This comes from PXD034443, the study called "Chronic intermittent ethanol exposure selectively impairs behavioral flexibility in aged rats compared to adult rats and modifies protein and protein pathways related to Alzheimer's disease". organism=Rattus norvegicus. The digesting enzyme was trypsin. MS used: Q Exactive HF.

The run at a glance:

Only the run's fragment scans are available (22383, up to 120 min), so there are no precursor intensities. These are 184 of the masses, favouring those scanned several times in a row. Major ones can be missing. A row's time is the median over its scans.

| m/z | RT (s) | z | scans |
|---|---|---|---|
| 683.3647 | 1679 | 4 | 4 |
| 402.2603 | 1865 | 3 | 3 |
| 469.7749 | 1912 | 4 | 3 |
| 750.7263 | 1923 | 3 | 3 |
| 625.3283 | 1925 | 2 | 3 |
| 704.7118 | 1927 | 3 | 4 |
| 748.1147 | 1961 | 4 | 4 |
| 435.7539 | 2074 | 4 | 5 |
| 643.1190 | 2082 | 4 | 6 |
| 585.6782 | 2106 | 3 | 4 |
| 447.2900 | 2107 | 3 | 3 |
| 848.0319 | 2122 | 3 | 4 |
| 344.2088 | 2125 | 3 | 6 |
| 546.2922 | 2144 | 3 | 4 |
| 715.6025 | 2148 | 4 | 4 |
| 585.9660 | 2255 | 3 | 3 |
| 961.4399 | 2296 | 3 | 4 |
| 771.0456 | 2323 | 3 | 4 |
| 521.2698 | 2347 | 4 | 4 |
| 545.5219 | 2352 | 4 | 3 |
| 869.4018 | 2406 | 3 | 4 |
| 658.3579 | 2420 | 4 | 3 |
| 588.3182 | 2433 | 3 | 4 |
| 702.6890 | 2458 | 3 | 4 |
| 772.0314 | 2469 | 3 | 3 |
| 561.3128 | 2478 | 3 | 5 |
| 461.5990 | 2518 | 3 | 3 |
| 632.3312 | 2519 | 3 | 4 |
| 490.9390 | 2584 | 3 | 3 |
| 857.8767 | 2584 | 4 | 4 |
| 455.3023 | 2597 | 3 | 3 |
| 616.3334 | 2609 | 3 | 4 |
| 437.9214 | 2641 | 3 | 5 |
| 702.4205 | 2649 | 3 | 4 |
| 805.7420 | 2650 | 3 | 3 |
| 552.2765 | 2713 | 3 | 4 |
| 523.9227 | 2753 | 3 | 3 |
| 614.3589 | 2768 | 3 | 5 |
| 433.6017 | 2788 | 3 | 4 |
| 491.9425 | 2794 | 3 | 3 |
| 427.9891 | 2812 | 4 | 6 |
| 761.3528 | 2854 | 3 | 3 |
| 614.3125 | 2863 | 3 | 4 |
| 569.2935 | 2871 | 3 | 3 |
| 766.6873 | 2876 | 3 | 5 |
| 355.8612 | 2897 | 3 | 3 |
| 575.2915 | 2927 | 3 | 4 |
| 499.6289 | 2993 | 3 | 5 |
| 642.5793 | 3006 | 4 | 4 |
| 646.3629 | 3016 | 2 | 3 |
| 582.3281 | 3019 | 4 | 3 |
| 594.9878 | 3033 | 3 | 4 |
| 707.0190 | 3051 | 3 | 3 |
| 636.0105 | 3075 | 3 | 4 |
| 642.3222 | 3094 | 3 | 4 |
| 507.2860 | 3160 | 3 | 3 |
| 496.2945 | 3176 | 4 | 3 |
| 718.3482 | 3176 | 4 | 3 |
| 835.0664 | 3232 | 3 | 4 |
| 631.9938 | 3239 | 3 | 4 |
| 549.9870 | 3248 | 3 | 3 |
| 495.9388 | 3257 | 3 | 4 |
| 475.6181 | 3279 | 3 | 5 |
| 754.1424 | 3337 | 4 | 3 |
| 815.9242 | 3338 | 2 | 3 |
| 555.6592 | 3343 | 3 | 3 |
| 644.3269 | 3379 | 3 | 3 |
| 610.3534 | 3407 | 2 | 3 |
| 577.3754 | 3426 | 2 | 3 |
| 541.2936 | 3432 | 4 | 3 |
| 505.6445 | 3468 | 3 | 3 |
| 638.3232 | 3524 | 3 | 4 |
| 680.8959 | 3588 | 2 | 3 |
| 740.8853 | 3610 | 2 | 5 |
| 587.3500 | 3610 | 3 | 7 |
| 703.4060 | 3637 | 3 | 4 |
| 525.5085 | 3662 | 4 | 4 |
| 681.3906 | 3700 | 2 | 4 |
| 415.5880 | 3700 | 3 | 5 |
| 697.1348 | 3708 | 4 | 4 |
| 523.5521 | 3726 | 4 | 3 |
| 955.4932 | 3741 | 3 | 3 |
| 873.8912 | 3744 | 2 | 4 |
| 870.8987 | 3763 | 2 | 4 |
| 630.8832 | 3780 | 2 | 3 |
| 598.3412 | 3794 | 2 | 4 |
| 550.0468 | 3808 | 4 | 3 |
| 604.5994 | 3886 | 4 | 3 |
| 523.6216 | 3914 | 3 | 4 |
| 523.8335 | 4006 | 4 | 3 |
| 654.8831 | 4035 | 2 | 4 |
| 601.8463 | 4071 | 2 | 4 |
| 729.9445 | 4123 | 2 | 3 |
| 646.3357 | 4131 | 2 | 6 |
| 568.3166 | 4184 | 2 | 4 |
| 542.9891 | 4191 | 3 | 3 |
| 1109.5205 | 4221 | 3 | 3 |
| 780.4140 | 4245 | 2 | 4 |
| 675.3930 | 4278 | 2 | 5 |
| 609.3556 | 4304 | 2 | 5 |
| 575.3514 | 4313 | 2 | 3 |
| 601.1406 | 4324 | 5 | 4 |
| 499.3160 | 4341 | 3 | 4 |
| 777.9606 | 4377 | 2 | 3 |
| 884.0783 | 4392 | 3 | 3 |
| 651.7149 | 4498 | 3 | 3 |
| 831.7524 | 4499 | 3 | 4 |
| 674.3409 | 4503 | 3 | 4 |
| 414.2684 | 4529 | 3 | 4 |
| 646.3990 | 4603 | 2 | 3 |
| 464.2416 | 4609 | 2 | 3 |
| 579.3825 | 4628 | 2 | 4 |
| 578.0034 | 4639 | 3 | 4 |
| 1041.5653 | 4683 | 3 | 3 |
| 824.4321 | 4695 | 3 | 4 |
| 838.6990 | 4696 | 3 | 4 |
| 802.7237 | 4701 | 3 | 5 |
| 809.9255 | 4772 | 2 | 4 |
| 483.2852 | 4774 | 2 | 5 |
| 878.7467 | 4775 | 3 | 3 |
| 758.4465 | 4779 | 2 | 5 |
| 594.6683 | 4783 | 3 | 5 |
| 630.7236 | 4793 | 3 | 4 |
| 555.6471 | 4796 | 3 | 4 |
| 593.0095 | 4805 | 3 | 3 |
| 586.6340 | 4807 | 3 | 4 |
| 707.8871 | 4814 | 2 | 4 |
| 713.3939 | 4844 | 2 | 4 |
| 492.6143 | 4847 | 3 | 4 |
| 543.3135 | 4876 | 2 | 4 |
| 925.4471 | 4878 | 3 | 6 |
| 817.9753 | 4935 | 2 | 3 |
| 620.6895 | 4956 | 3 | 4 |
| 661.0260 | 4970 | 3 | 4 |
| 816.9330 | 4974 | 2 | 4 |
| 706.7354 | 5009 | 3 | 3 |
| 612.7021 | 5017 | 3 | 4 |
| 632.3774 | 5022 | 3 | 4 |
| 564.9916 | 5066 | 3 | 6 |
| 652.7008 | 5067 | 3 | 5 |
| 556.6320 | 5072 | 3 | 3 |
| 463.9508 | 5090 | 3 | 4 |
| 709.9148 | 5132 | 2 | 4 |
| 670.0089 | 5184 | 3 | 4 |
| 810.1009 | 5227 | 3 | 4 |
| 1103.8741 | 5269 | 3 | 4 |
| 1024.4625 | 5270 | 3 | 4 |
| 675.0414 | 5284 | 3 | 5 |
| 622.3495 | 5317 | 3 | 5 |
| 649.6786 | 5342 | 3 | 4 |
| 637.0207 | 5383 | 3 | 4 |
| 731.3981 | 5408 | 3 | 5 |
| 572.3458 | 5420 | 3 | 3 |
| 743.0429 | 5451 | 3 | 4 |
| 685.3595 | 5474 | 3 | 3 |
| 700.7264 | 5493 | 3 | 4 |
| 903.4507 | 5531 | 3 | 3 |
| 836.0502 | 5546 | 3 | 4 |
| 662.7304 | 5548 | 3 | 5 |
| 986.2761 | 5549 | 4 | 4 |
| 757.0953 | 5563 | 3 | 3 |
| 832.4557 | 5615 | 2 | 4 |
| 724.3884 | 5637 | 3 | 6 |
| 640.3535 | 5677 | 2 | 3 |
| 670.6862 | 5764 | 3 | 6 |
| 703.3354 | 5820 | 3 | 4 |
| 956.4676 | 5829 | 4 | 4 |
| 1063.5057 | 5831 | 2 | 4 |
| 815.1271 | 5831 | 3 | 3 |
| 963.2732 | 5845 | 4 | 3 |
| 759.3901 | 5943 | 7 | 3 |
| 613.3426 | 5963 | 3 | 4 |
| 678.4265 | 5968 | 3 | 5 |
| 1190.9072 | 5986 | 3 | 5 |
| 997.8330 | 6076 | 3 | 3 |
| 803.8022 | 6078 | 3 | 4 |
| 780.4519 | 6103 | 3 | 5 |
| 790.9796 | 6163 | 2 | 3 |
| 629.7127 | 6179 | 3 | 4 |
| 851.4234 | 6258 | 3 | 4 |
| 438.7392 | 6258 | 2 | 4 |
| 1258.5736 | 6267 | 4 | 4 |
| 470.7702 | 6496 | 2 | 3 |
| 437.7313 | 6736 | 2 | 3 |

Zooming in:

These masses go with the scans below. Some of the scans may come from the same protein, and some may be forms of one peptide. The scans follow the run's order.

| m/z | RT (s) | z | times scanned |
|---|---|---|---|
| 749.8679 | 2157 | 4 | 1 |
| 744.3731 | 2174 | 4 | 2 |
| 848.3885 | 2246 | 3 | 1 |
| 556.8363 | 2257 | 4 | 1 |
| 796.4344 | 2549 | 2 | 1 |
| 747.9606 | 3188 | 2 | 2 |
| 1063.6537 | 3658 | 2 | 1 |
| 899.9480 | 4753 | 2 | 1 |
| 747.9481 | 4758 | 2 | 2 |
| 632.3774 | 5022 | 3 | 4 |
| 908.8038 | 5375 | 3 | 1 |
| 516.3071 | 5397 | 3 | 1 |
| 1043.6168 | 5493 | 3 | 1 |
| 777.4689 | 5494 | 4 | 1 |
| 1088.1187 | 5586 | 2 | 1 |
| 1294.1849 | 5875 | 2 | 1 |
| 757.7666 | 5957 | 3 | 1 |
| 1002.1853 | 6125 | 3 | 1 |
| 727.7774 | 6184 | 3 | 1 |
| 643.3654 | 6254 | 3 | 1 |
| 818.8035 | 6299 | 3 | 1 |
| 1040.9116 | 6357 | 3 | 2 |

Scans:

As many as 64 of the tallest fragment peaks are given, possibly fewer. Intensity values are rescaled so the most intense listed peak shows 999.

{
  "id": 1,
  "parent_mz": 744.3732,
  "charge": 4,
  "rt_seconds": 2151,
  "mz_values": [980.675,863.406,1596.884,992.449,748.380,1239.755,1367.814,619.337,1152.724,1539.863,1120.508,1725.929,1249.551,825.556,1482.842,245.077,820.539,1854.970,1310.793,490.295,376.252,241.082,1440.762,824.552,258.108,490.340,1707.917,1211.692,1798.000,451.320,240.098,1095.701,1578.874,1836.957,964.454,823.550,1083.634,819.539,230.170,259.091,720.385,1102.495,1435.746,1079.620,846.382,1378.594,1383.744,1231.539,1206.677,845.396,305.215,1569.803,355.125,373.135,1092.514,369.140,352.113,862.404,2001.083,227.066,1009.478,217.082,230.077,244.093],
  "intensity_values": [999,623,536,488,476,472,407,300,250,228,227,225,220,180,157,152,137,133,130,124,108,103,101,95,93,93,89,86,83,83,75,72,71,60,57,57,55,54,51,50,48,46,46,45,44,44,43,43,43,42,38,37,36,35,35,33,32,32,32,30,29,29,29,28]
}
Peptide: [TMTpro]-ANEEDEQEEGGDGASGDPK[TMTpro]K[TMTpro]
Match probability: 99%
Runners-up: none close
Source protein: 28 kDa heat- and acid-stable phosphoprotein (Pdap1, Q62785)
Peak assignments:
- 217.082: int. ED-CO
- 227.066: int. ED-H2O
- 230.077: int. GGD
- 240.098: int. EQ-H2O
- 241.082: int. EE-H2O
- 244.093: int. NE
- 245.077: int. ED
- 258.108: int. EQ
- 259.091: int. EE
- 305.215: cleaved tag
- 355.125: int. NEE-H2O
- 373.135: int. NEE
- 376.252: b1
- 451.320: y1
- 490.295: b2
- 619.337: b3
- 720.385: a4
- 748.380: b4
- 845.396: b5-H2O
- 846.382: b5-NH3
- 863.406: b5
- 964.454: a6
- 980.675: y3
- 992.449: b6
- 1092.514: a7
- 1095.701: y4
- 1102.495: b7-H2O
- 1120.508: b7
- 1152.724: y5
- 1231.539: b8-H2O
- 1239.755: y6
- 1249.551: b8
- 1310.793: y7
- 1367.814: y8
- 1378.594: b9
- 1482.842: y9
- 1539.863: y10
- 1578.874: y11-H2O
- 1596.884: y11
- 1707.917: y12-H2O
- 1725.929: y12
- 1836.957: y13-H2O
- 1854.970: y13

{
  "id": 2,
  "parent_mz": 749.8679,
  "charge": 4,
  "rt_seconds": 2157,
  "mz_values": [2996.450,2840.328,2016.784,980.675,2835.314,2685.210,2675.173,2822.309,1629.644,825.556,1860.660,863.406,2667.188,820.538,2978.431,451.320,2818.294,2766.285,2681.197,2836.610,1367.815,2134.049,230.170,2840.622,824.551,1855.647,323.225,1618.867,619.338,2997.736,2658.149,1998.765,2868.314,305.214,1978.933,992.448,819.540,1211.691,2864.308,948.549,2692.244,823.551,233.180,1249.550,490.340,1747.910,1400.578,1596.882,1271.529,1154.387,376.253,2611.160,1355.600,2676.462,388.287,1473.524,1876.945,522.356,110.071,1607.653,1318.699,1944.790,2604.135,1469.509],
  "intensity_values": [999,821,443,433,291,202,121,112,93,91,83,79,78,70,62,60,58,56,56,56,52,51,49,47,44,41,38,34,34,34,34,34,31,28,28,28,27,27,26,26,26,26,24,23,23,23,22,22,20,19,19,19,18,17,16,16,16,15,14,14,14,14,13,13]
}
Compared with scan 1, the neutral mass is about 21.98 Da heavier. Recurring here: that scan's b1, b3, b5, b6, b8, y1, y3 and y8. Moved by the same mass: scan 1's y11 to 1618.867, y12 to 1747.910, y13 to 1876.945.
Peptide: [TMTpro]-ANEEDEQEEGGDGASGDPK[TMTpro]K[TMTpro] + a sodium ion in place of a proton (+21.982 Da) (site open)
Match probability: 90%
Runners-up: none close
Source protein: 28 kDa heat- and acid-stable phosphoprotein (Pdap1, Q62785)
Peak assignments:
- 305.214: cleaved tag
- 376.253: b1
- 451.320: y1
- 619.338: b3
- 863.406: b5
- 980.675: y3
- 992.448: b6
- 1249.550: b8
- 1367.815: y8
- 1618.867: y11
- 1629.644: b12
- 1747.910: y12
- 1876.945: y13
- 1998.765: b17-H2O
- 2016.784: b17
- 2134.049: y15
- 2996.450: parent

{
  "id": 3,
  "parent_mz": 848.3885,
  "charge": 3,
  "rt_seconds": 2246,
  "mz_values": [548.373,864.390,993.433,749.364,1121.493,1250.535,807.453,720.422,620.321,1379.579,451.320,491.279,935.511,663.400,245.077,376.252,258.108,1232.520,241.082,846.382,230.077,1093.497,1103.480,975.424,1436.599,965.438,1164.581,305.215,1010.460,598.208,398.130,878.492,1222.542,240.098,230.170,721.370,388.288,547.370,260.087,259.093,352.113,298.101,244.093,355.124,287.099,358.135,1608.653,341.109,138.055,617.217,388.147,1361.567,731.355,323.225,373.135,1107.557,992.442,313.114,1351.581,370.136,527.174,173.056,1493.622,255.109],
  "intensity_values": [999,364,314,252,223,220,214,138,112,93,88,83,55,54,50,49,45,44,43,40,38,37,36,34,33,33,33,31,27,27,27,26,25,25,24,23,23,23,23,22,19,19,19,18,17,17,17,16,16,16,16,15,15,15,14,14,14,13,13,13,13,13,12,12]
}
Peptide: [TMTpro]-AN[Deamidated]EEDEQEEGGDGASGDPK[TMTpro]
Match probability: 99%
Runners-up: none close
Source protein: 28 kDa heat- and acid-stable phosphoprotein (Pdap1, Q62785)
Peak assignments:
- 173.056: int. GD
- 230.077: int. GGD
- 240.098: int. EQ-H2O
- 241.082: int. EE-H2O
- 244.093: int. EGG
- 245.077: int. N[Deamidated]E
- 258.108: int. EQ
- 259.093: int. EE
- 260.087: int. SGD
- 287.099: int. GGDG
- 305.215: cleaved tag
- 355.124: int. DEQ-H2O
- 373.135: int. DEQ
- 376.252: b1
- 451.320: y1
- 491.279: b2
- 548.373: y2
- 620.321: b3
- 663.400: y3
- 720.422: y4
- 721.370: a4
- 731.355: b4-H2O
- 749.364: b4
- 807.453: y5
- 846.382: b5-H2O
- 864.390: b5
- 878.492: y6
- 935.511: y7
- 965.438: a6
- 975.424: b6-H2O
- 993.433: b6
- 1093.497: a7
- 1103.480: b7-H2O
- 1107.557: y9
- 1121.493: b7
- 1164.581: y10
- 1222.542: a8
- 1232.520: b8-H2O
- 1250.535: b8
- 1351.581: a9
- 1361.567: b9-H2O
- 1379.579: b9
- 1436.599: b10
- 1493.622: b11
- 1608.653: b12

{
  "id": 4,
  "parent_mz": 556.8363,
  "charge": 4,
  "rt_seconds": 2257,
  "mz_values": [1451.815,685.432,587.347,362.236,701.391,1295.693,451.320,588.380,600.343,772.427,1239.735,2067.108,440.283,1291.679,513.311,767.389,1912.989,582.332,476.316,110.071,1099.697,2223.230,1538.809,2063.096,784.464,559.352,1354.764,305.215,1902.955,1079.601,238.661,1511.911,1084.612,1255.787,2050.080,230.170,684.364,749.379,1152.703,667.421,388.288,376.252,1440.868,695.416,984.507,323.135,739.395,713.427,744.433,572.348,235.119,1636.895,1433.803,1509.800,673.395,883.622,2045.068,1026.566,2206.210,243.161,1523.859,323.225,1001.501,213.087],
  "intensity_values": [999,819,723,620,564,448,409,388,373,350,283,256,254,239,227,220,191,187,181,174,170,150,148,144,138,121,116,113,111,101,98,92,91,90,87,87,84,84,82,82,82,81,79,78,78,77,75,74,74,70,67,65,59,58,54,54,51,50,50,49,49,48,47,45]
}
Peptide: [TMTpro]-AHSIAANGVTDK[TMTpro]K[TMTpro]
Match probability: 99%
Runners-up: none close
Source protein: Elongation of very long chain fatty acids protein 2 (Elovl2, A0A8I6ADF0)
Peak assignments:
- 110.071: imm. H
- 305.215: cleaved tag
- 376.252: b1
- 451.320: y1
- 513.311: b2
- 572.348: a3
- 582.332: b3-H2O
- 600.343: b3
- 685.432: a4
- 695.416: b4-H2O
- 713.427: b4
- 784.464: b5
- 883.622: y2
- 1026.566: b8
- 1099.697: y4
- 1255.787: y6
- 1440.868: y8
- 1511.911: y9

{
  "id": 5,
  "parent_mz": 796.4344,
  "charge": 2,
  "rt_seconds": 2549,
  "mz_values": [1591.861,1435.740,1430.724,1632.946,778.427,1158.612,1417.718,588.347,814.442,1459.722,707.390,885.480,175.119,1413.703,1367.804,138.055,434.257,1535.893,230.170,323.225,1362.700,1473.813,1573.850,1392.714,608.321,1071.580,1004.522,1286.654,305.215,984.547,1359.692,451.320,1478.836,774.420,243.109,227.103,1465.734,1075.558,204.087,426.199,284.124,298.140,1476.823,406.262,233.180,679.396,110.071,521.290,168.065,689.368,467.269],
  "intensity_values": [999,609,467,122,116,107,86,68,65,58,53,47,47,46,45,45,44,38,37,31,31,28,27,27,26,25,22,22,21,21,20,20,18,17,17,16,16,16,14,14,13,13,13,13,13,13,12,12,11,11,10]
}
Peptide: [TMTpro]-ESSVAPEAQTIR
Match probability: 99%
Runners-up: none close
Source protein: Suppressor of IKBKE 1 (Sike1, Q5FWT9)
Peak assignments:
- 175.119: y1
- 305.215: cleaved tag
- 406.262: a1
- 434.257: b1
- 521.290: b2
- 588.347: y5
- 608.321: b3
- 679.396: a4
- 707.390: b4
- 778.427: b5
- 814.442: y7
- 885.480: y8
- 984.547: y9
- 1004.522: b7
- 1071.580: y10
- 1075.558: b8
- 1158.612: y11
- 1286.654: b10-H2O
- 1591.861: parent

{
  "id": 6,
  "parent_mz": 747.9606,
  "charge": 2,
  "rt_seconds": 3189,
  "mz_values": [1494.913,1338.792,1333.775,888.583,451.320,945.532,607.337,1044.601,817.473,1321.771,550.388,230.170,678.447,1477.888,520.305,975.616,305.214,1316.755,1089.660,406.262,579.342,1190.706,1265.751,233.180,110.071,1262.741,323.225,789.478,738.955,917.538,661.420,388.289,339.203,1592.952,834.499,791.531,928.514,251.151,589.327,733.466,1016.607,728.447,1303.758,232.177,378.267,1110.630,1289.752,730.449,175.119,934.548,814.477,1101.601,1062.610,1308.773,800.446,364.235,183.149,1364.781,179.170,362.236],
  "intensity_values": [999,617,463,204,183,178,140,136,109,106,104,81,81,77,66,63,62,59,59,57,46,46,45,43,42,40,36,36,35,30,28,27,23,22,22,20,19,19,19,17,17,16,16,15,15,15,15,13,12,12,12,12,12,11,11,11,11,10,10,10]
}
Peptide: [TMTpro]-TNSPLQVK[TMTpro]
Match probability: 99%
Runners-up: none close
Source protein: Contactin associated protein 2 (Cntnap2, A0A8I6GH02)
Peak assignments:
- 305.214: cleaved tag
- 339.203: int. PLQ
- 378.267: a1
- 406.262: b1
- 451.320: y1
- 520.305: b2
- 550.388: y2
- 579.342: a3
- 589.327: b3-H2O
- 607.337: b3
- 661.420: y3-NH3
- 678.447: y3
- 738.955: parent-H2O++
- 789.478: a5
- 791.531: y4
- 800.446: b5-NH3
- 817.473: b5
- 888.583: y5
- 917.538: a6
- 928.514: b6-NH3
- 945.532: b6
- 975.616: y6
- 1016.607: a7
- 1044.601: b7
- 1089.660: y7
- 1494.913: parent

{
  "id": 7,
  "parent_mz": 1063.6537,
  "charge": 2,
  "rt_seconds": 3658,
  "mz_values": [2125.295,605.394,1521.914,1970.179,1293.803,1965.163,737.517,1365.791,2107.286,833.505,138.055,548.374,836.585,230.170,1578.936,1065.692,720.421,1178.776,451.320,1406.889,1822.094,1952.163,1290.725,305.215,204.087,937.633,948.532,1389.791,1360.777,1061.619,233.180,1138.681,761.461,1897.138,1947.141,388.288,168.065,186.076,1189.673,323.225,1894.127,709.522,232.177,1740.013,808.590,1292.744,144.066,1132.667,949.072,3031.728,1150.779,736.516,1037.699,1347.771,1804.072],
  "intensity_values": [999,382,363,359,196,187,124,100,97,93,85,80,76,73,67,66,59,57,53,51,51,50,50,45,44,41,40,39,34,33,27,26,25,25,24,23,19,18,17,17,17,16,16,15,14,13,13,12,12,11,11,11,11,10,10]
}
Peptide: [TMTpro]-K[TMTpro]VTQLDLDGPK[TMTpro]
Match probability: 99%
Runners-up: none close
Source protein: 28 kDa heat- and acid-stable phosphoprotein (Pdap1, Q62785)
Peak assignments:
- 305.215: cleaved tag
- 451.320: y1
- 548.374: y2
- 605.394: y3
- 709.522: a1
- 720.421: y4
- 737.517: b1
- 761.461: b8++
- 808.590: a2
- 833.505: y5
- 836.585: b2
- 937.633: b3
- 948.532: y6
- 1037.699: a4
- 1061.619: y7
- 1065.692: b4
- 1150.779: a5
- 1178.776: b5
- 1189.673: y8
- 1290.725: y9
- 1293.803: b6
- 1389.791: y10
- 1406.889: b7
- 1521.914: b8
- 1578.936: b9

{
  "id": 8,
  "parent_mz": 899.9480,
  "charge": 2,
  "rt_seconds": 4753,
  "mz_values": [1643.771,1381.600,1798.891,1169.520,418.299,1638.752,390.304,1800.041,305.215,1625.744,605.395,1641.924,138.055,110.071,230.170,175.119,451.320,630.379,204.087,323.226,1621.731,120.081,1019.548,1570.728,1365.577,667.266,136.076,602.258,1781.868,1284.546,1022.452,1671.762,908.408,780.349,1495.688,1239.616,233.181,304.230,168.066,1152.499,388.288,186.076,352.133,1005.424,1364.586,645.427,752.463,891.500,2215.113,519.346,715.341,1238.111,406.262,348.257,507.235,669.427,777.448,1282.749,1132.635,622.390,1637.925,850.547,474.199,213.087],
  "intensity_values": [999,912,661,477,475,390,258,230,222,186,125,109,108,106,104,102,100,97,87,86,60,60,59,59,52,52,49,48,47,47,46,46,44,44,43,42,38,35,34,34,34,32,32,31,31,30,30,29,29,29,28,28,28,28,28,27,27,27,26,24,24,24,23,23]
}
Peptide: [TMTpro]-LPDFNQIC[Carbamidomethyl]SNMR
Match probability: 99%
Runners-up: none close
Source protein: Mitochondrial-processing peptidase subunit beta (Pmpcb, Q03346)
Peak assignments:
- 120.081: imm. F
- 175.119: y1
- 305.215: cleaved tag
- 390.304: a1
- 418.299: b1
- 474.199: int. PDFN
- 507.235: y4
- 602.258: int. PDFNQ
- 630.379: b3
- 667.266: y5
- 715.341: int. PDFNQI
- 777.448: b4
- 780.349: y6
- 908.408: y7
- 1005.424: y8-NH3
- 1019.548: b6
- 1022.452: y8
- 1132.635: b7
- 1152.499: y9-NH3
- 1169.520: y9
- 1284.546: y10
- 1381.600: y11
- 1798.891: parent

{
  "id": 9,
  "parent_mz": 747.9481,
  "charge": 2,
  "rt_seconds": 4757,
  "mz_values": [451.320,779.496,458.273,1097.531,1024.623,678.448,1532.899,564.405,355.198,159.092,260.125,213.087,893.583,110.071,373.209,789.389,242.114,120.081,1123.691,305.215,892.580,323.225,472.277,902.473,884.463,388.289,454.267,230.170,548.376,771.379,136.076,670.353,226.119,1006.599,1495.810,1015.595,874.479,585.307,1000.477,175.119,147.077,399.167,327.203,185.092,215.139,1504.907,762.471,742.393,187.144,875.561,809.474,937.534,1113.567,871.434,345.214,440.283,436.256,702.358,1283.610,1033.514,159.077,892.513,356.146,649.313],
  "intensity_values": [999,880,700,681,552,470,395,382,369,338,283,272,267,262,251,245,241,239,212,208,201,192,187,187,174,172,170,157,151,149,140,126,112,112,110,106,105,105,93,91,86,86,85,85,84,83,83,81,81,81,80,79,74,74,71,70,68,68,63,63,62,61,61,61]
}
Peptide: SATIVMLTNLK[TMTpro]
Match probability: 99%
Runners-up: none close
Source protein: Receptor-type tyrosine-protein phosphatase epsilon (Ptpre, B2GV87)
Peak assignments:
- 159.077: b2
- 242.114: b3-H2O
- 260.125: b3
- 305.215: cleaved tag
- 345.214: a4
- 355.198: b4-H2O
- 373.209: b4
- 451.320: y1
- 454.267: b5-H2O
- 472.277: b5
- 564.405: y2
- 585.307: b6-H2O
- 678.448: y3
- 762.471: y4-NH3
- 779.496: y4
- 875.561: y5-NH3
- 892.580: y5
- 1006.599: y6-NH3

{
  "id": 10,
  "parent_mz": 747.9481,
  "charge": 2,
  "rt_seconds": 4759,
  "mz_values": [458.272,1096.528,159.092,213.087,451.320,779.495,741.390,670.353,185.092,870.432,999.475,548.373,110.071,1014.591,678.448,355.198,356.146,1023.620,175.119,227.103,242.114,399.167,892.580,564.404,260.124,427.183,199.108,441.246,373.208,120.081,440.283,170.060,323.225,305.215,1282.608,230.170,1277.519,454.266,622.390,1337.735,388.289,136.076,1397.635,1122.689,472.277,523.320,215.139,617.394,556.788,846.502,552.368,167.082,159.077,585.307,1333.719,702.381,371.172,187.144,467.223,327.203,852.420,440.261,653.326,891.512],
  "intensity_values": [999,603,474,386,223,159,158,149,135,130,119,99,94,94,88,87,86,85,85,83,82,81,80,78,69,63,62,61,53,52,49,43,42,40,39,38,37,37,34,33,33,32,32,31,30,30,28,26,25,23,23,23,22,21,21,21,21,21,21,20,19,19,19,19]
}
Same precursor as scan 9 and at about the same time. The peaks in common include scan 9's b3, b4, b5, y1, y2, y3, y4 and y5.
Peptide: SATIVMLTNLK[TMTpro]
Match probability: 99%
Runners-up: none close
Source protein: Receptor-type tyrosine-protein phosphatase epsilon (Ptpre, B2GV87)
Peak assignments:
- 159.077: b2
- 242.114: b3-H2O
- 260.124: b3
- 305.215: cleaved tag
- 355.198: b4-H2O
- 373.208: b4
- 451.320: y1
- 454.266: b5-H2O
- 472.277: b5
- 564.404: y2
- 585.307: b6-H2O
- 678.448: y3
- 779.495: y4
- 892.580: y5
- 1023.620: y6
- 1122.689: y7

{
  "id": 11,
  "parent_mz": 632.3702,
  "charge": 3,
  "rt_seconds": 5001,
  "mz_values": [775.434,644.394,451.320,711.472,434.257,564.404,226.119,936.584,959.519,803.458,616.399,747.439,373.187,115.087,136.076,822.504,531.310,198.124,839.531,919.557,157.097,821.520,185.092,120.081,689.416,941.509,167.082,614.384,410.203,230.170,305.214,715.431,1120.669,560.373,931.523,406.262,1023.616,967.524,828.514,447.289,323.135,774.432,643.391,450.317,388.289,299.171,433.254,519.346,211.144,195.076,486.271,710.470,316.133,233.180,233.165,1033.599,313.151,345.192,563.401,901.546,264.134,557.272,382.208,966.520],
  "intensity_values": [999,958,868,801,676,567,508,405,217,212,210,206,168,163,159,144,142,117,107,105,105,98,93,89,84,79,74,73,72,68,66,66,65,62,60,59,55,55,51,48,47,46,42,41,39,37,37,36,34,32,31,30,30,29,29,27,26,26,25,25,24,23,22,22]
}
Peptide: [TMTpro]-EPLMPSPQFIK[TMTpro]
Match probability: 99%
Runners-up: none close
Source protein: Mitochondrial import receptor subunit TOM70 (Tomm70, Q75Q39)
Peak assignments:
- 120.081: imm. F
- 157.097: int. PS-CO
- 167.082: int. PS-H2O
- 185.092: int. PS
- 198.124: int. PQ-CO
- 211.144: int. PL
- 226.119: int. PQ
- 305.214: cleaved tag
- 313.151: int. SPQ
- 316.133: int. MPS
- 373.187: int. PQF
- 406.262: a1
- 410.203: int. PSPQ
- 434.257: b1
- 451.320: y1
- 486.271: int. PQFI
- 531.310: b2
- 557.272: int. PSPQF
- 564.404: y2
- 616.399: a3
- 644.394: b3
- 711.472: y3
- 747.439: a4
- 775.434: b4
- 821.520: y4-H2O
- 822.504: y4-NH3
- 839.531: y4
- 919.557: y5-NH3
- 931.523: a6
- 936.584: y5
- 941.509: b6-H2O
- 959.519: b6
- 1023.616: y6
- 1120.669: y7

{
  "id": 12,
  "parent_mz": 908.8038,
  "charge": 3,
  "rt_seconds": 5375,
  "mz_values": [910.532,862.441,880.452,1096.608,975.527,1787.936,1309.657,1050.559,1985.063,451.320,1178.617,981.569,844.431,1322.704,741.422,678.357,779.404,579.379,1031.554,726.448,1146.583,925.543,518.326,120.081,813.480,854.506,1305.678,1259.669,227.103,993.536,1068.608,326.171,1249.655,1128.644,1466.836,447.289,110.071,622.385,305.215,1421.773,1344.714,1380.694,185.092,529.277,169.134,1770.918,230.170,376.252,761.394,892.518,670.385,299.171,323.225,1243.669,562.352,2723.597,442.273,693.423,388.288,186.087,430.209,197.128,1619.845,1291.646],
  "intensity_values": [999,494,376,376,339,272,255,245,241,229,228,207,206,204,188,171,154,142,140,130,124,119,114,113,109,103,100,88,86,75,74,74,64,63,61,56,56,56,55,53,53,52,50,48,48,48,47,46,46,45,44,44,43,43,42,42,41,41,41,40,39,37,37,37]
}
Peptide: [TMTpro]-AAAC[Carbamidomethyl]TTLGQMATDFAPSFQK[TMTpro]
Match probability: 99%
Runners-up: none close
Source protein: Ran-binding protein 6 (Ranbp6, D4A634)
Peak assignments:
- 120.081: imm. F
- 185.092: int. PS
- 186.087: int. GQ
- 299.171: int. LGQ
- 305.215: cleaved tag
- 376.252: b1
- 447.289: b2
- 451.320: y1
- 518.326: b3
- 562.352: y2-NH3
- 579.379: y2
- 678.357: b4
- 726.448: y3
- 761.394: b5-H2O
- 779.404: b5
- 813.480: y4
- 862.441: b6-H2O
- 880.452: b6
- 892.518: y5-H2O
- 910.532: y5
- 975.527: b7-H2O
- 981.569: y6
- 993.536: b7
- 1050.559: b8
- 1128.644: y7
- 1178.617: b9
- 1243.669: y8
- 1291.646: b10-H2O
- 1309.657: b10
- 1344.714: y9
- 1380.694: b11

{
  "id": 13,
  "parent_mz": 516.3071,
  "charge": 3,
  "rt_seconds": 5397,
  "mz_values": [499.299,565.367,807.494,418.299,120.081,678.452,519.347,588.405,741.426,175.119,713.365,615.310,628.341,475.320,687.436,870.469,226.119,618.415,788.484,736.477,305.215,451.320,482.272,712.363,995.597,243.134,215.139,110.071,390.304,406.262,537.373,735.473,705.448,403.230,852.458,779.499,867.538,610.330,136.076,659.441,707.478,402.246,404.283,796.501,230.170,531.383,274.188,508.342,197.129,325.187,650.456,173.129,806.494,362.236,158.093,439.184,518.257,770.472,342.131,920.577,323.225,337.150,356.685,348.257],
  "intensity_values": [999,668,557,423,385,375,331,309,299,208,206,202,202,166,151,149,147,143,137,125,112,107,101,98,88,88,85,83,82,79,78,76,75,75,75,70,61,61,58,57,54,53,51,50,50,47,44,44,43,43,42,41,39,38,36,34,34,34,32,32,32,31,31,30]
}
Peptide: [TMTpro]-GLLFVPPDIDR with an M+1 precursor
Match probability: 99%
Runners-up: none close
Source protein: Leucine-rich repeat and fibronectin type-III domain-containing protein 2 (Lrfn2, Q460M5)
Peak assignments:
- 120.081: imm. F
- 158.093: y1-NH3
- 175.119: y1
- 305.215: cleaved tag
- 356.685: y6++
- 362.236: b1
- 403.230: y3
- 475.320: b2
- 518.257: y4
- 588.405: b3
- 615.310: y5
- 707.478: a4
- 712.363: y6
- 713.365: y6 isotope
- 735.473: b4
- 736.477: b4 isotope

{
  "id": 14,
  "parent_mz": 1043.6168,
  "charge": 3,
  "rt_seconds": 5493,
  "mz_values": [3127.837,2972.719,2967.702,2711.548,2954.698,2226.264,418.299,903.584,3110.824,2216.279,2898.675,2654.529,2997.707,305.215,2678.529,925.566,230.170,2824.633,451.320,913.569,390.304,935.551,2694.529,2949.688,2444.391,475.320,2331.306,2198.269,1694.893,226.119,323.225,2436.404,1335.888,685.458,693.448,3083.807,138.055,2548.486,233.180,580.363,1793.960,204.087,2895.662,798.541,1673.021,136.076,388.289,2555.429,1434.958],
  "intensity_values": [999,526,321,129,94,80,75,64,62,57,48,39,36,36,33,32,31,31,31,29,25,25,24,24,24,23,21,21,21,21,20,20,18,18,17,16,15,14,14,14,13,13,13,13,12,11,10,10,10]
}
Peptide: [TMTpro]-IGPILDNSTLQSEVK[TMTpro]PILEK[TMTpro], carrying a sodium ion in place of a proton (+21.982 Da) at an undetermined site
Match probability: 90%
Runners-up: none close
Source protein: Protein phosphatase 2 scaffold subunit A alpha (Ppp2r1a, A0ABK0M661)
Peak assignments:
- 305.215: cleaved tag
- 390.304: a1
- 418.299: b1
- 451.320: y1
- 475.320: b2
- 580.363: y2
- 685.458: b4
- 693.448: y3
- 798.541: b5
- 903.584: y5
- 913.569: b6
- 1335.888: y6
- 1434.958: y7
- 1673.021: y9
- 1694.893: b13
- 1793.960: b14
- 2198.269: y14-H2O
- 2216.279: y14
- 2226.264: b15
- 2331.306: y15
- 2436.404: b17
- 2444.391: y16
- 2654.529: y18
- 2678.529: b19
- 2694.529: y19-NH3
- 2711.548: y19

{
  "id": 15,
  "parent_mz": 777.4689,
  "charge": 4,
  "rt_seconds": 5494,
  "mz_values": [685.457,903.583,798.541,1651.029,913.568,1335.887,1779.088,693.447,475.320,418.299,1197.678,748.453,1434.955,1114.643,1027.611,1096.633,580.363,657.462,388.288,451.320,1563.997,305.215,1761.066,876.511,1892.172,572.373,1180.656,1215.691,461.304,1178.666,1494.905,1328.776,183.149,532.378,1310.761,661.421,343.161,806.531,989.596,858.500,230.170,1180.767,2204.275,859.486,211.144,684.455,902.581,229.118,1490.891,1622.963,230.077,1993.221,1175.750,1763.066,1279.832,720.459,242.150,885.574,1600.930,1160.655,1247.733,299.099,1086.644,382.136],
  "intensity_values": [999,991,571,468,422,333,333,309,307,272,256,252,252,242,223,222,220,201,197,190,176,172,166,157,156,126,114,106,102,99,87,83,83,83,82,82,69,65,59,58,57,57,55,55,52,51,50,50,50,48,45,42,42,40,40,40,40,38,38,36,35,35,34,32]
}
Against scan 14, this peptide measures about 21.98 Da lighter. Recurring here: scan 14's b5, b6, y1, y2, y3, y5, y6 and y7. Moved by the same mass: that scan's b15 to 2204.275, y9 to 1651.029.
Peptide: [TMTpro]-IGPILDNSTLQSEVK[TMTpro]PILEK[TMTpro]
Match probability: 99%
Runners-up: none close
Source protein: Protein phosphatase 2 scaffold subunit A alpha (Ppp2r1a, A0ABK0M661)
Peak assignments:
- 183.149: int. PI-CO
- 211.144: int. PI
- 229.118: int. LD
- 230.077: int. DN
- 242.150: int. LQ
- 305.215: cleaved tag
- 343.161: int. LDN
- 418.299: b1
- 451.320: y1
- 475.320: b2
- 532.378: int. VK[TMTpro]
- 572.373: b3
- 580.363: y2
- 657.462: a4
- 661.421: int. EVK[TMTpro]
- 685.457: b4
- 693.447: y3
- 748.453: int. SEVK[TMTpro]
- 798.541: b5
- 806.531: y4
- 885.574: y5-H2O
- 903.583: y5
- 913.568: b6
- 1027.611: b7
- 1086.644: a8
- 1096.633: b8-H2O
- 1114.643: b8
- 1197.678: b9-H2O
- 1215.691: b9
- 1310.761: b10-H2O
- 1328.776: b10
- 1335.887: y6
- 1434.955: y7
- 1563.997: y8
- 1651.029: y9
- 1761.066: y10-H2O
- 1779.088: y10
- 1892.172: y11
- 1993.221: y12
- 2204.275: b15

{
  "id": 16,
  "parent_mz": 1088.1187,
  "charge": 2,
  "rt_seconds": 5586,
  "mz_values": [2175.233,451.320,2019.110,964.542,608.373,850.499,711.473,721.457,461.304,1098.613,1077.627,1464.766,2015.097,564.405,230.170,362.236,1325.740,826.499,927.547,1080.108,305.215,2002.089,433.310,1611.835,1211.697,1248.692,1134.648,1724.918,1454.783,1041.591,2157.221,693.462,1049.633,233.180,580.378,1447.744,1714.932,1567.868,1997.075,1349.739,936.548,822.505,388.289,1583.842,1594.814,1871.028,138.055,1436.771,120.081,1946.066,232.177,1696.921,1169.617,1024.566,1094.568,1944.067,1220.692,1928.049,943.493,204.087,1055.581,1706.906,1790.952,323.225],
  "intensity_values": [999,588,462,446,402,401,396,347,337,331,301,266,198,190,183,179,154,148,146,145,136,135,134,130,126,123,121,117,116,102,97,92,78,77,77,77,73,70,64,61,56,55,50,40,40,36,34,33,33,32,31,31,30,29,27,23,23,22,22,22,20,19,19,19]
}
Peptide: [TMTpro]-GVFLENLGNTDFIK[TMTpro]
Match probability: 99%
Runners-up: none close
Source protein: Contactin associated protein 2 (Cntnap2, A0A8I6GH02)
Peak assignments:
- 120.081: imm. F
- 305.215: cleaved tag
- 362.236: b1
- 433.310: a2
- 451.320: y1
- 461.304: b2
- 564.405: y2
- 580.378: a3
- 608.373: b3
- 693.462: y3-H2O
- 711.473: y3
- 721.457: b4
- 822.505: a5
- 826.499: y4
- 850.499: b5
- 927.547: y5
- 936.548: a6
- 964.542: b6
- 1024.566: y6-NH3
- 1041.591: y6
- 1049.633: a7
- 1077.627: b7
- 1098.613: y7
- 1134.648: b8
- 1211.697: y8
- 1220.692: a9
- 1248.692: b9
- 1325.740: y9
- 1349.739: b10
- 1436.771: y10-H2O
- 1447.744: b11-NH3
- 1454.783: y10
- 1464.766: b11
- 1567.868: y11
- 1583.842: a12
- 1594.814: b12-NH3
- 1611.835: b12
- 1696.921: y12-H2O
- 1706.906: b13-H2O
- 1714.932: y12
- 1724.918: b13
- 2175.233: parent

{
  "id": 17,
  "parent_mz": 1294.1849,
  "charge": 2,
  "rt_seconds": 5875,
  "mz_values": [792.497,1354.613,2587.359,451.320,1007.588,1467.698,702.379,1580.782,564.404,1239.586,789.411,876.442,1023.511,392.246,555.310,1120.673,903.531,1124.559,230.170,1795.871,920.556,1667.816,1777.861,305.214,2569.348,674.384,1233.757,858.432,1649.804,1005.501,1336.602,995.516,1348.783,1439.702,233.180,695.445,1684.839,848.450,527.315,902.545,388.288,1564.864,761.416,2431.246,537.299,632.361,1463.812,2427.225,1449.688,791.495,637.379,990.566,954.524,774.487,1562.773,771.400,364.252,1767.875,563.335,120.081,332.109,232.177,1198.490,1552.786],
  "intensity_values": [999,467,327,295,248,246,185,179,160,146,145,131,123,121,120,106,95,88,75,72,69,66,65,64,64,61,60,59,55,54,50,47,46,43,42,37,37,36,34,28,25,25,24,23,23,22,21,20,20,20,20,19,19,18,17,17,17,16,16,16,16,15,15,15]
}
Peptide: [TMTpro]-SYFSSFTDDIISQPMLK[TMTpro]
Match probability: 99%
Runners-up: none close
Source protein: Mitochondrial import receptor subunit TOM70 (Tomm70, Q75Q39)
Peak assignments:
- 120.081: imm. F
- 305.214: cleaved tag
- 332.109: int. TDD
- 364.252: a1
- 392.246: b1
- 451.320: y1
- 527.315: a2
- 537.299: b2-H2O
- 555.310: b2
- 564.404: y2
- 674.384: a3
- 695.445: y3
- 702.379: b3
- 761.416: a4
- 771.400: b4-H2O
- 774.487: y4-H2O
- 789.411: b4
- 792.497: y4
- 848.450: a5
- 858.432: b5-H2O
- 876.442: b5
- 903.531: y5-NH3
- 920.556: y5
- 990.566: y6-NH3
- 995.516: a6
- 1005.501: b6-H2O
- 1007.588: y6
- 1023.511: b6
- 1120.673: y7
- 1124.559: b7
- 1233.757: y8
- 1239.586: b8
- 1336.602: b9-H2O
- 1348.783: y9
- 1354.613: b9
- 1439.702: a10
- 1449.688: b10-H2O
- 1463.812: y10
- 1467.698: b10
- 1552.786: a11
- 1562.773: b11-H2O
- 1564.864: y11
- 1580.782: b11
- 1649.804: b12-H2O
- 1667.816: b12
- 1767.875: a13
- 1777.861: b13-H2O
- 1795.871: b13
- 2587.359: parent

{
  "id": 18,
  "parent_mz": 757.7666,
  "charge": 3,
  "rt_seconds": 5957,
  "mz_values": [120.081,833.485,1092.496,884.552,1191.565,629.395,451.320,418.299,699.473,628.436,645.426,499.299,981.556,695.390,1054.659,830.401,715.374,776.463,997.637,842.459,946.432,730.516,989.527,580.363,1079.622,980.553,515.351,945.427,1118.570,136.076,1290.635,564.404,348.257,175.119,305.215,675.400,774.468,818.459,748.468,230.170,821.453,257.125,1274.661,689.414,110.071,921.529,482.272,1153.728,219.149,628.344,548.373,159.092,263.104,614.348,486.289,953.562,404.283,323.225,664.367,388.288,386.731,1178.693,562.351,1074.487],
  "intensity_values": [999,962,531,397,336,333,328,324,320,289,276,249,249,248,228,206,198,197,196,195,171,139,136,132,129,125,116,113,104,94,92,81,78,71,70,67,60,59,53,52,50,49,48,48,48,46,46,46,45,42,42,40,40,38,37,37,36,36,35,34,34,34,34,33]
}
Peptide: [TMTpro]-PLLAGQLGVEFFDEK[TMTpro]
Match probability: 98%
Runners-up: none close
Source protein: Protein phosphatase 2 scaffold subunit A alpha (Ppp2r1a, A0ABK0M661)
Peak assignments:
- 120.081: imm. F
- 257.125: int. AGQ
- 305.215: cleaved tag
- 451.320: y1
- 515.351: b2
- 562.351: y2-H2O
- 580.363: y2
- 628.436: b3
- 695.390: y3
- 699.473: b4
- 842.459: y4
- 884.552: b6
- 989.527: y5
- 997.637: b7
- 1054.659: b8
- 1118.570: y6
- 1153.728: b9
- 1274.661: y8

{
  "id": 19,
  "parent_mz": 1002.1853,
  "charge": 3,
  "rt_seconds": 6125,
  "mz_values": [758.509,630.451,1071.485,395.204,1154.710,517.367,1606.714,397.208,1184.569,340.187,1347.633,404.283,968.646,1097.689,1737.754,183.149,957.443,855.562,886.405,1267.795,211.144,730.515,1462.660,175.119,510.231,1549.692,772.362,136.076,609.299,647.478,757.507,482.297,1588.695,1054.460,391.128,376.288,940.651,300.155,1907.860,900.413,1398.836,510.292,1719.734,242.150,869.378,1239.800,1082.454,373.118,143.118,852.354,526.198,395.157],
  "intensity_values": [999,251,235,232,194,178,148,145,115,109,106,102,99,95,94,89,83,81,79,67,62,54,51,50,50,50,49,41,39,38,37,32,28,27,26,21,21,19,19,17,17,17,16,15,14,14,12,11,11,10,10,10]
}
Peptide: [TMTpro]-VILQPLEGIMGSDYINANYVDGYR
Match probability: 99%
Runners-up: none close
Source protein: Receptor-type tyrosine-protein phosphatase S (Ptprs, Q64605)
Peak assignments:
- 136.076: imm. Y
- 175.119: y1
- 183.149: int. PL-CO
- 211.144: int. PL
- 242.150: int. LQ
- 300.155: int. LEG
- 340.187: int. PLE
- 376.288: a1
- 391.128: int. MGSD
- 395.204: y3
- 397.208: int. PLEG
- 404.283: b1
- 510.231: y4
- 510.292: int. PLEGI
- 517.367: b2
- 609.299: y5
- 630.451: b3
- 730.515: a4
- 758.509: b4
- 772.362: y6
- 855.562: b5
- 869.378: y15++
- 886.405: y7
- 940.651: a6
- 957.443: y8
- 968.646: b6
- 1054.460: y9-NH3
- 1071.485: y9
- 1097.689: b7
- 1154.710: b8
- 1184.569: y10
- 1239.800: a9
- 1267.795: b9
- 1347.633: y11
- 1398.836: b10
- 1462.660: y12
- 1549.692: y13
- 1588.695: y14-H2O
- 1606.714: y14
- 1719.734: y15-H2O
- 1737.754: y15
- 1907.860: y17

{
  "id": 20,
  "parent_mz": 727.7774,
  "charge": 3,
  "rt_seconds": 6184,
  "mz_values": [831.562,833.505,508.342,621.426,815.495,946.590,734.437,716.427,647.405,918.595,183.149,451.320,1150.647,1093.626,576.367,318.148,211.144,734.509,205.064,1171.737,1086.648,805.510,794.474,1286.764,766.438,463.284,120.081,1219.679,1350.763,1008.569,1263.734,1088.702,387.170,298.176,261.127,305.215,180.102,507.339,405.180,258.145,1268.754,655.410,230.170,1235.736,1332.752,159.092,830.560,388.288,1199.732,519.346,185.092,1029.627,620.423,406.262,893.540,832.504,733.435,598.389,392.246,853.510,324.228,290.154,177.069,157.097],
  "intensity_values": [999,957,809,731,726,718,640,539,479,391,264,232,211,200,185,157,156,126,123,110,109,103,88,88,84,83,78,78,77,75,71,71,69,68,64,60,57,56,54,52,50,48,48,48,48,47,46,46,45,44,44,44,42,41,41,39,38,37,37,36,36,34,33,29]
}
Peptide: [TMTpro]-SALASVIM[Oxidation]GLSPILGK[TMTpro]
Match probability: 99%
Runners-up: none close
Source protein: Protein phosphatase 2 scaffold subunit A alpha (Ppp2r1a, A0ABK0M661)
Peak assignments:
- 157.097: int. SP-CO
- 177.069: int. M[Oxidation]G-CO
- 183.149: int. PI-CO
- 185.092: int. SP
- 205.064: int. M[Oxidation]G
- 211.144: int. PI
- 258.145: int. ASV
- 261.127: int. IM[Oxidation]
- 298.176: int. LSP
- 305.215: cleaved tag
- 318.148: int. IM[Oxidation]G
- 324.228: int. PIL
- 392.246: b1
- 405.180: int. M[Oxidation]GLS
- 451.320: y1
- 463.284: b2
- 507.339: y7-H2O++
- 508.342: y2
- 576.367: b3
- 621.426: y3
- 647.405: b4
- 716.427: b5-H2O
- 734.437: b5
- 734.509: y4
- 794.474: y13-H2O++
- 805.510: a6
- 815.495: b6-H2O
- 831.562: y5
- 833.505: b6
- 918.595: y6
- 946.590: b7
- 1029.627: b8-CH4SO
- 1086.648: b9-CH4SO
- 1088.702: y8
- 1093.626: b8
- 1150.647: b9
- 1171.737: y9-CH4SO
- 1199.732: b10-CH4SO
- 1235.736: y9
- 1263.734: b10
- 1286.764: b11-CH4SO
- 1332.752: b11-H2O
- 1350.763: b11

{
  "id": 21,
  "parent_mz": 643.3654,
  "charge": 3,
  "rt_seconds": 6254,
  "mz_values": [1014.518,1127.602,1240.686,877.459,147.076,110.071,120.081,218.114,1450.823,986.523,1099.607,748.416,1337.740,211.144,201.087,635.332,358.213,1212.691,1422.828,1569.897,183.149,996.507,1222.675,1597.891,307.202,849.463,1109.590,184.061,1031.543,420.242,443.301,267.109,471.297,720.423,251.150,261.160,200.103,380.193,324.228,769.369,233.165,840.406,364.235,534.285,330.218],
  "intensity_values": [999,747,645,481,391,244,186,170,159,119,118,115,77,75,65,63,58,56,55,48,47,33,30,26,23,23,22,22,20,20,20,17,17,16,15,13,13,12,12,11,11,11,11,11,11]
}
Peptide: [TMTpro]-DNTIEHLLPLFLAQ
Match probability: 99%
Runners-up: none close
Source protein: Protein phosphatase 2 scaffold subunit A alpha (Ppp2r1a, A0ABK0M661)
Peak assignments:
- 110.071: imm. H
- 120.081: imm. F
- 147.076: y1
- 183.149: int. LP-CO
- 200.103: y2-H2O
- 201.087: y2-NH3
- 211.144: int. LP
- 218.114: y2
- 233.165: int. LF-CO
- 251.150: int. HL
- 261.160: int. LF
- 267.109: int. EH
- 324.228: int. LLP
- 358.213: int. PLF
- 364.235: int. HLL
- 380.193: int. IEH
- 420.242: b1
- 471.297: int. LPLF
- 534.285: b2
- 635.332: b3
- 720.423: a4
- 748.416: b4
- 849.463: a5
- 877.459: b5
- 986.523: a6
- 996.507: b6-H2O
- 1014.518: b6
- 1099.607: a7
- 1109.590: b7-H2O
- 1127.602: b7
- 1212.691: a8
- 1222.675: b8-H2O
- 1240.686: b8
- 1337.740: b9
- 1422.828: a10
- 1450.823: b10
- 1569.897: a11
- 1597.891: b11

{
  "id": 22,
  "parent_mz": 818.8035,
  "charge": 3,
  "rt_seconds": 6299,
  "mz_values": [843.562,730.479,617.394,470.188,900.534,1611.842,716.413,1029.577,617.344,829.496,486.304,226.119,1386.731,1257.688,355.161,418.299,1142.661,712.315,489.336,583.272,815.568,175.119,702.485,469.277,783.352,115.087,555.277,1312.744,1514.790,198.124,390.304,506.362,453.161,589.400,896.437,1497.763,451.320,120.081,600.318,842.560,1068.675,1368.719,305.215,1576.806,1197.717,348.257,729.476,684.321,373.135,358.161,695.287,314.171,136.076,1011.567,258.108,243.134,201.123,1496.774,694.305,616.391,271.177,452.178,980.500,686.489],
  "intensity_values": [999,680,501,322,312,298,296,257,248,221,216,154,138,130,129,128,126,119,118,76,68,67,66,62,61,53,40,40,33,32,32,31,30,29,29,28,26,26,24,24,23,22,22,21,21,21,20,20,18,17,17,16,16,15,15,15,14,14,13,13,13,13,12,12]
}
Peptide: [TMTpro]-IAQLLPQEDLEALVMPTLR
Match probability: 99%
Runners-up: none close
Source protein: Protein phosphatase 2 scaffold subunit A alpha (Ppp2r1a, A0ABK0M661)
Peak assignments:
- 175.119: y1
- 198.124: int. PQ-CO
- 226.119: int. PQ
- 243.134: int. LE
- 258.108: int. QE
- 271.177: y2-NH3
- 305.215: cleaved tag
- 314.171: int. LEA
- 355.161: int. PQE
- 358.161: int. EDL
- 373.135: int. QED
- 390.304: a1
- 418.299: b1
- 469.277: y4-NH3
- 470.188: int. PQED
- 486.304: y4
- 489.336: b2
- 583.272: int. PQEDL
- 589.400: a3
- 600.318: y5-NH3
- 617.344: y5
- 617.394: b3
- 702.485: a4
- 712.315: int. PQEDLE
- 716.413: y6
- 730.479: b4
- 815.568: a5
- 829.496: y7
- 843.562: b5
- 900.534: y8
- 1011.567: y9-H2O
- 1029.577: y9
- 1068.675: b7
- 1142.661: y10
- 1197.717: b8
- 1257.688: y11
- 1312.744: b9
- 1368.719: y12-H2O
- 1386.731: y12
- 1496.774: y13-H2O
- 1497.763: y13-NH3
- 1514.790: y13
- 1611.842: y14

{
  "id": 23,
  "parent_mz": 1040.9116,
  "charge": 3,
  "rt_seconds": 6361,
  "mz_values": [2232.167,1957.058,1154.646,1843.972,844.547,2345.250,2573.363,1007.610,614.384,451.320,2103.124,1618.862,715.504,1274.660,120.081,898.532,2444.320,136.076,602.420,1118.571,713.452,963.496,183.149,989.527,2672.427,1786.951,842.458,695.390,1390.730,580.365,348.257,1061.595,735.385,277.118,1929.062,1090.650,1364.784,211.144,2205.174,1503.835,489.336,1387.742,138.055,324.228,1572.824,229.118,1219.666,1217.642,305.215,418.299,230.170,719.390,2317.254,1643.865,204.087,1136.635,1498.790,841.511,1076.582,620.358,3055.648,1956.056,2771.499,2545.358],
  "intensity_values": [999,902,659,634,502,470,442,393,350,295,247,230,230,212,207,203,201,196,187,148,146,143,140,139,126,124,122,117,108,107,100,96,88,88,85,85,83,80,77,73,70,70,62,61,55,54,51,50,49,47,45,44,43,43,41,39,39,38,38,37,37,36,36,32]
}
Against scan 18, the neutral mass is about 849.43 Da heavier. Shared peaks include scan 18's y1, y2, y3, y4, y5, y6 and y8. Moved by the same mass: that scan's b2 to 1364.784 (b9 here).
Peptide: [TMTpro]-LAIIEYM[Oxidation]PLLAGQLGVEFFDEK[TMTpro]
Match probability: 99%
Runners-up: none close
Source protein: Protein phosphatase 2 scaffold subunit A alpha (Ppp2r1a, A0ABK0M661)
Peak assignments:
- 120.081: imm. F
- 136.076: imm. Y
- 305.215: cleaved tag
- 324.228: int. PLL
- 418.299: b1
- 451.320: y1
- 489.336: b2
- 580.365: y2
- 602.420: b3
- 695.390: y3
- 715.504: b4
- 842.458: y4
- 844.547: b5
- 989.527: y5
- 1007.610: b6
- 1090.650: b7-CH4SO
- 1118.571: y6
- 1136.635: b7-H2O
- 1154.646: b7
- 1217.642: y7
- 1274.660: y8
- 1364.784: b9
- 1387.742: y9
- 1498.790: y10-NH3
- 1572.824: y11
- 1643.865: y12

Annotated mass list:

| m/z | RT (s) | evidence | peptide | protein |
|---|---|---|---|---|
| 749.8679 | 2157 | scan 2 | [TMTpro]-ANEEDEQEEGGDGASGDPK[TMTpro]K[TMTpro] and a sodium ion in place of a proton (+21.982 Da), position not fixed by the fragments | Pdap1 |
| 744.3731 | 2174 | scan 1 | [TMTpro]-ANEEDEQEEGGDGASGDPK[TMTpro]K[TMTpro] | Pdap1 |
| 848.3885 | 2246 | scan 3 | [TMTpro]-AN[Deamidated]EEDEQEEGGDGASGDPK[TMTpro] | Pdap1 |
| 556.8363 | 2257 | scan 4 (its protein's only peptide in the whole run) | [TMTpro]-AHSIAANGVTDK[TMTpro]K[TMTpro] | Elovl2 (rests on one peptide) |
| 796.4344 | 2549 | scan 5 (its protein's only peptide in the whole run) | [TMTpro]-ESSVAPEAQTIR | Sike1 (rests on one peptide) |
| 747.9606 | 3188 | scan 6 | [TMTpro]-TNSPLQVK[TMTpro] | Cntnap2 |
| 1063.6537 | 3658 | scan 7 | [TMTpro]-K[TMTpro]VTQLDLDGPK[TMTpro] | Pdap1 |
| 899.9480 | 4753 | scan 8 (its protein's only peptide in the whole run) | [TMTpro]-LPDFNQIC[Carbamidomethyl]SNMR | Pmpcb (rests on one peptide) |
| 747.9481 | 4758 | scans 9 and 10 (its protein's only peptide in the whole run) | SATIVMLTNLK[TMTpro] | Ptpre (rests on one peptide) |
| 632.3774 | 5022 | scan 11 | [TMTpro]-EPLMPSPQFIK[TMTpro] | Tomm70 |
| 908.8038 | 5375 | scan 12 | [TMTpro]-AAAC[Carbamidomethyl]TTLGQMATDFAPSFQK[TMTpro] | Ranbp6 |
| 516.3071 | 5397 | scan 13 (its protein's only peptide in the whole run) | [TMTpro]-GLLFVPPDIDR with an M+1 precursor | Lrfn2 (rests on one peptide) |
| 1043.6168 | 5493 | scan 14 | [TMTpro]-IGPILDNSTLQSEVK[TMTpro]PILEK[TMTpro] with a sodium ion in place of a proton (+21.982 Da); the site is not settled | Ppp2r1a |
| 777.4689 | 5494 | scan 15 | [TMTpro]-IGPILDNSTLQSEVK[TMTpro]PILEK[TMTpro] | Ppp2r1a |
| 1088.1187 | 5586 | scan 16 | [TMTpro]-GVFLENLGNTDFIK[TMTpro] | Cntnap2 |
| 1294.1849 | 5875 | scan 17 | [TMTpro]-SYFSSFTDDIISQPMLK[TMTpro] | Tomm70 |
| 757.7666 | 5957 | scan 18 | [TMTpro]-PLLAGQLGVEFFDEK[TMTpro] | Ppp2r1a |
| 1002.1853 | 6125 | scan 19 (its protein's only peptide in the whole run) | [TMTpro]-VILQPLEGIMGSDYINANYVDGYR | Ptprs (rests on one peptide) |
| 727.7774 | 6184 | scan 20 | [TMTpro]-SALASVIM[Oxidation]GLSPILGK[TMTpro] | Ppp2r1a |
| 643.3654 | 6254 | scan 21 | [TMTpro]-DNTIEHLLPLFLAQ | Ppp2r1a |
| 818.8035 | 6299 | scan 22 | [TMTpro]-IAQLLPQEDLEALVMPTLR | Ppp2r1a |
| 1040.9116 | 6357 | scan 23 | [TMTpro]-LAIIEYM[Oxidation]PLLAGQLGVEFFDEK[TMTpro] | Ppp2r1a |

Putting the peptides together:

- Scans 1, 2, 3 and 7: 3 peptides of 28 kDa heat- and acid-stable phosphoprotein (Pdap1, Q62785). These scans cover residues 34-53 and 95-105 of its 181 residues.
- Scans 6 and 16: 2 peptides of Contactin associated protein 2 (Cntnap2, A0A8I6GH02). These scans cover residues 484-491 and 834-847 of its 1332 residues.
- Scans 11 and 17: 2 peptides of Mitochondrial import receptor subunit TOM70 (Tomm70, Q75Q39). These scans cover residues 250-277 of its 610 residues.
- Scans 14, 15, 18, 20, 21, 22 and 23: 6 peptides of Protein phosphatase 2 scaffold subunit A alpha (Ppp2r1a, A0ABK0M661). These scans cover residues 231-249, 343-372, 421-442 and 547-566 of its 593 residues.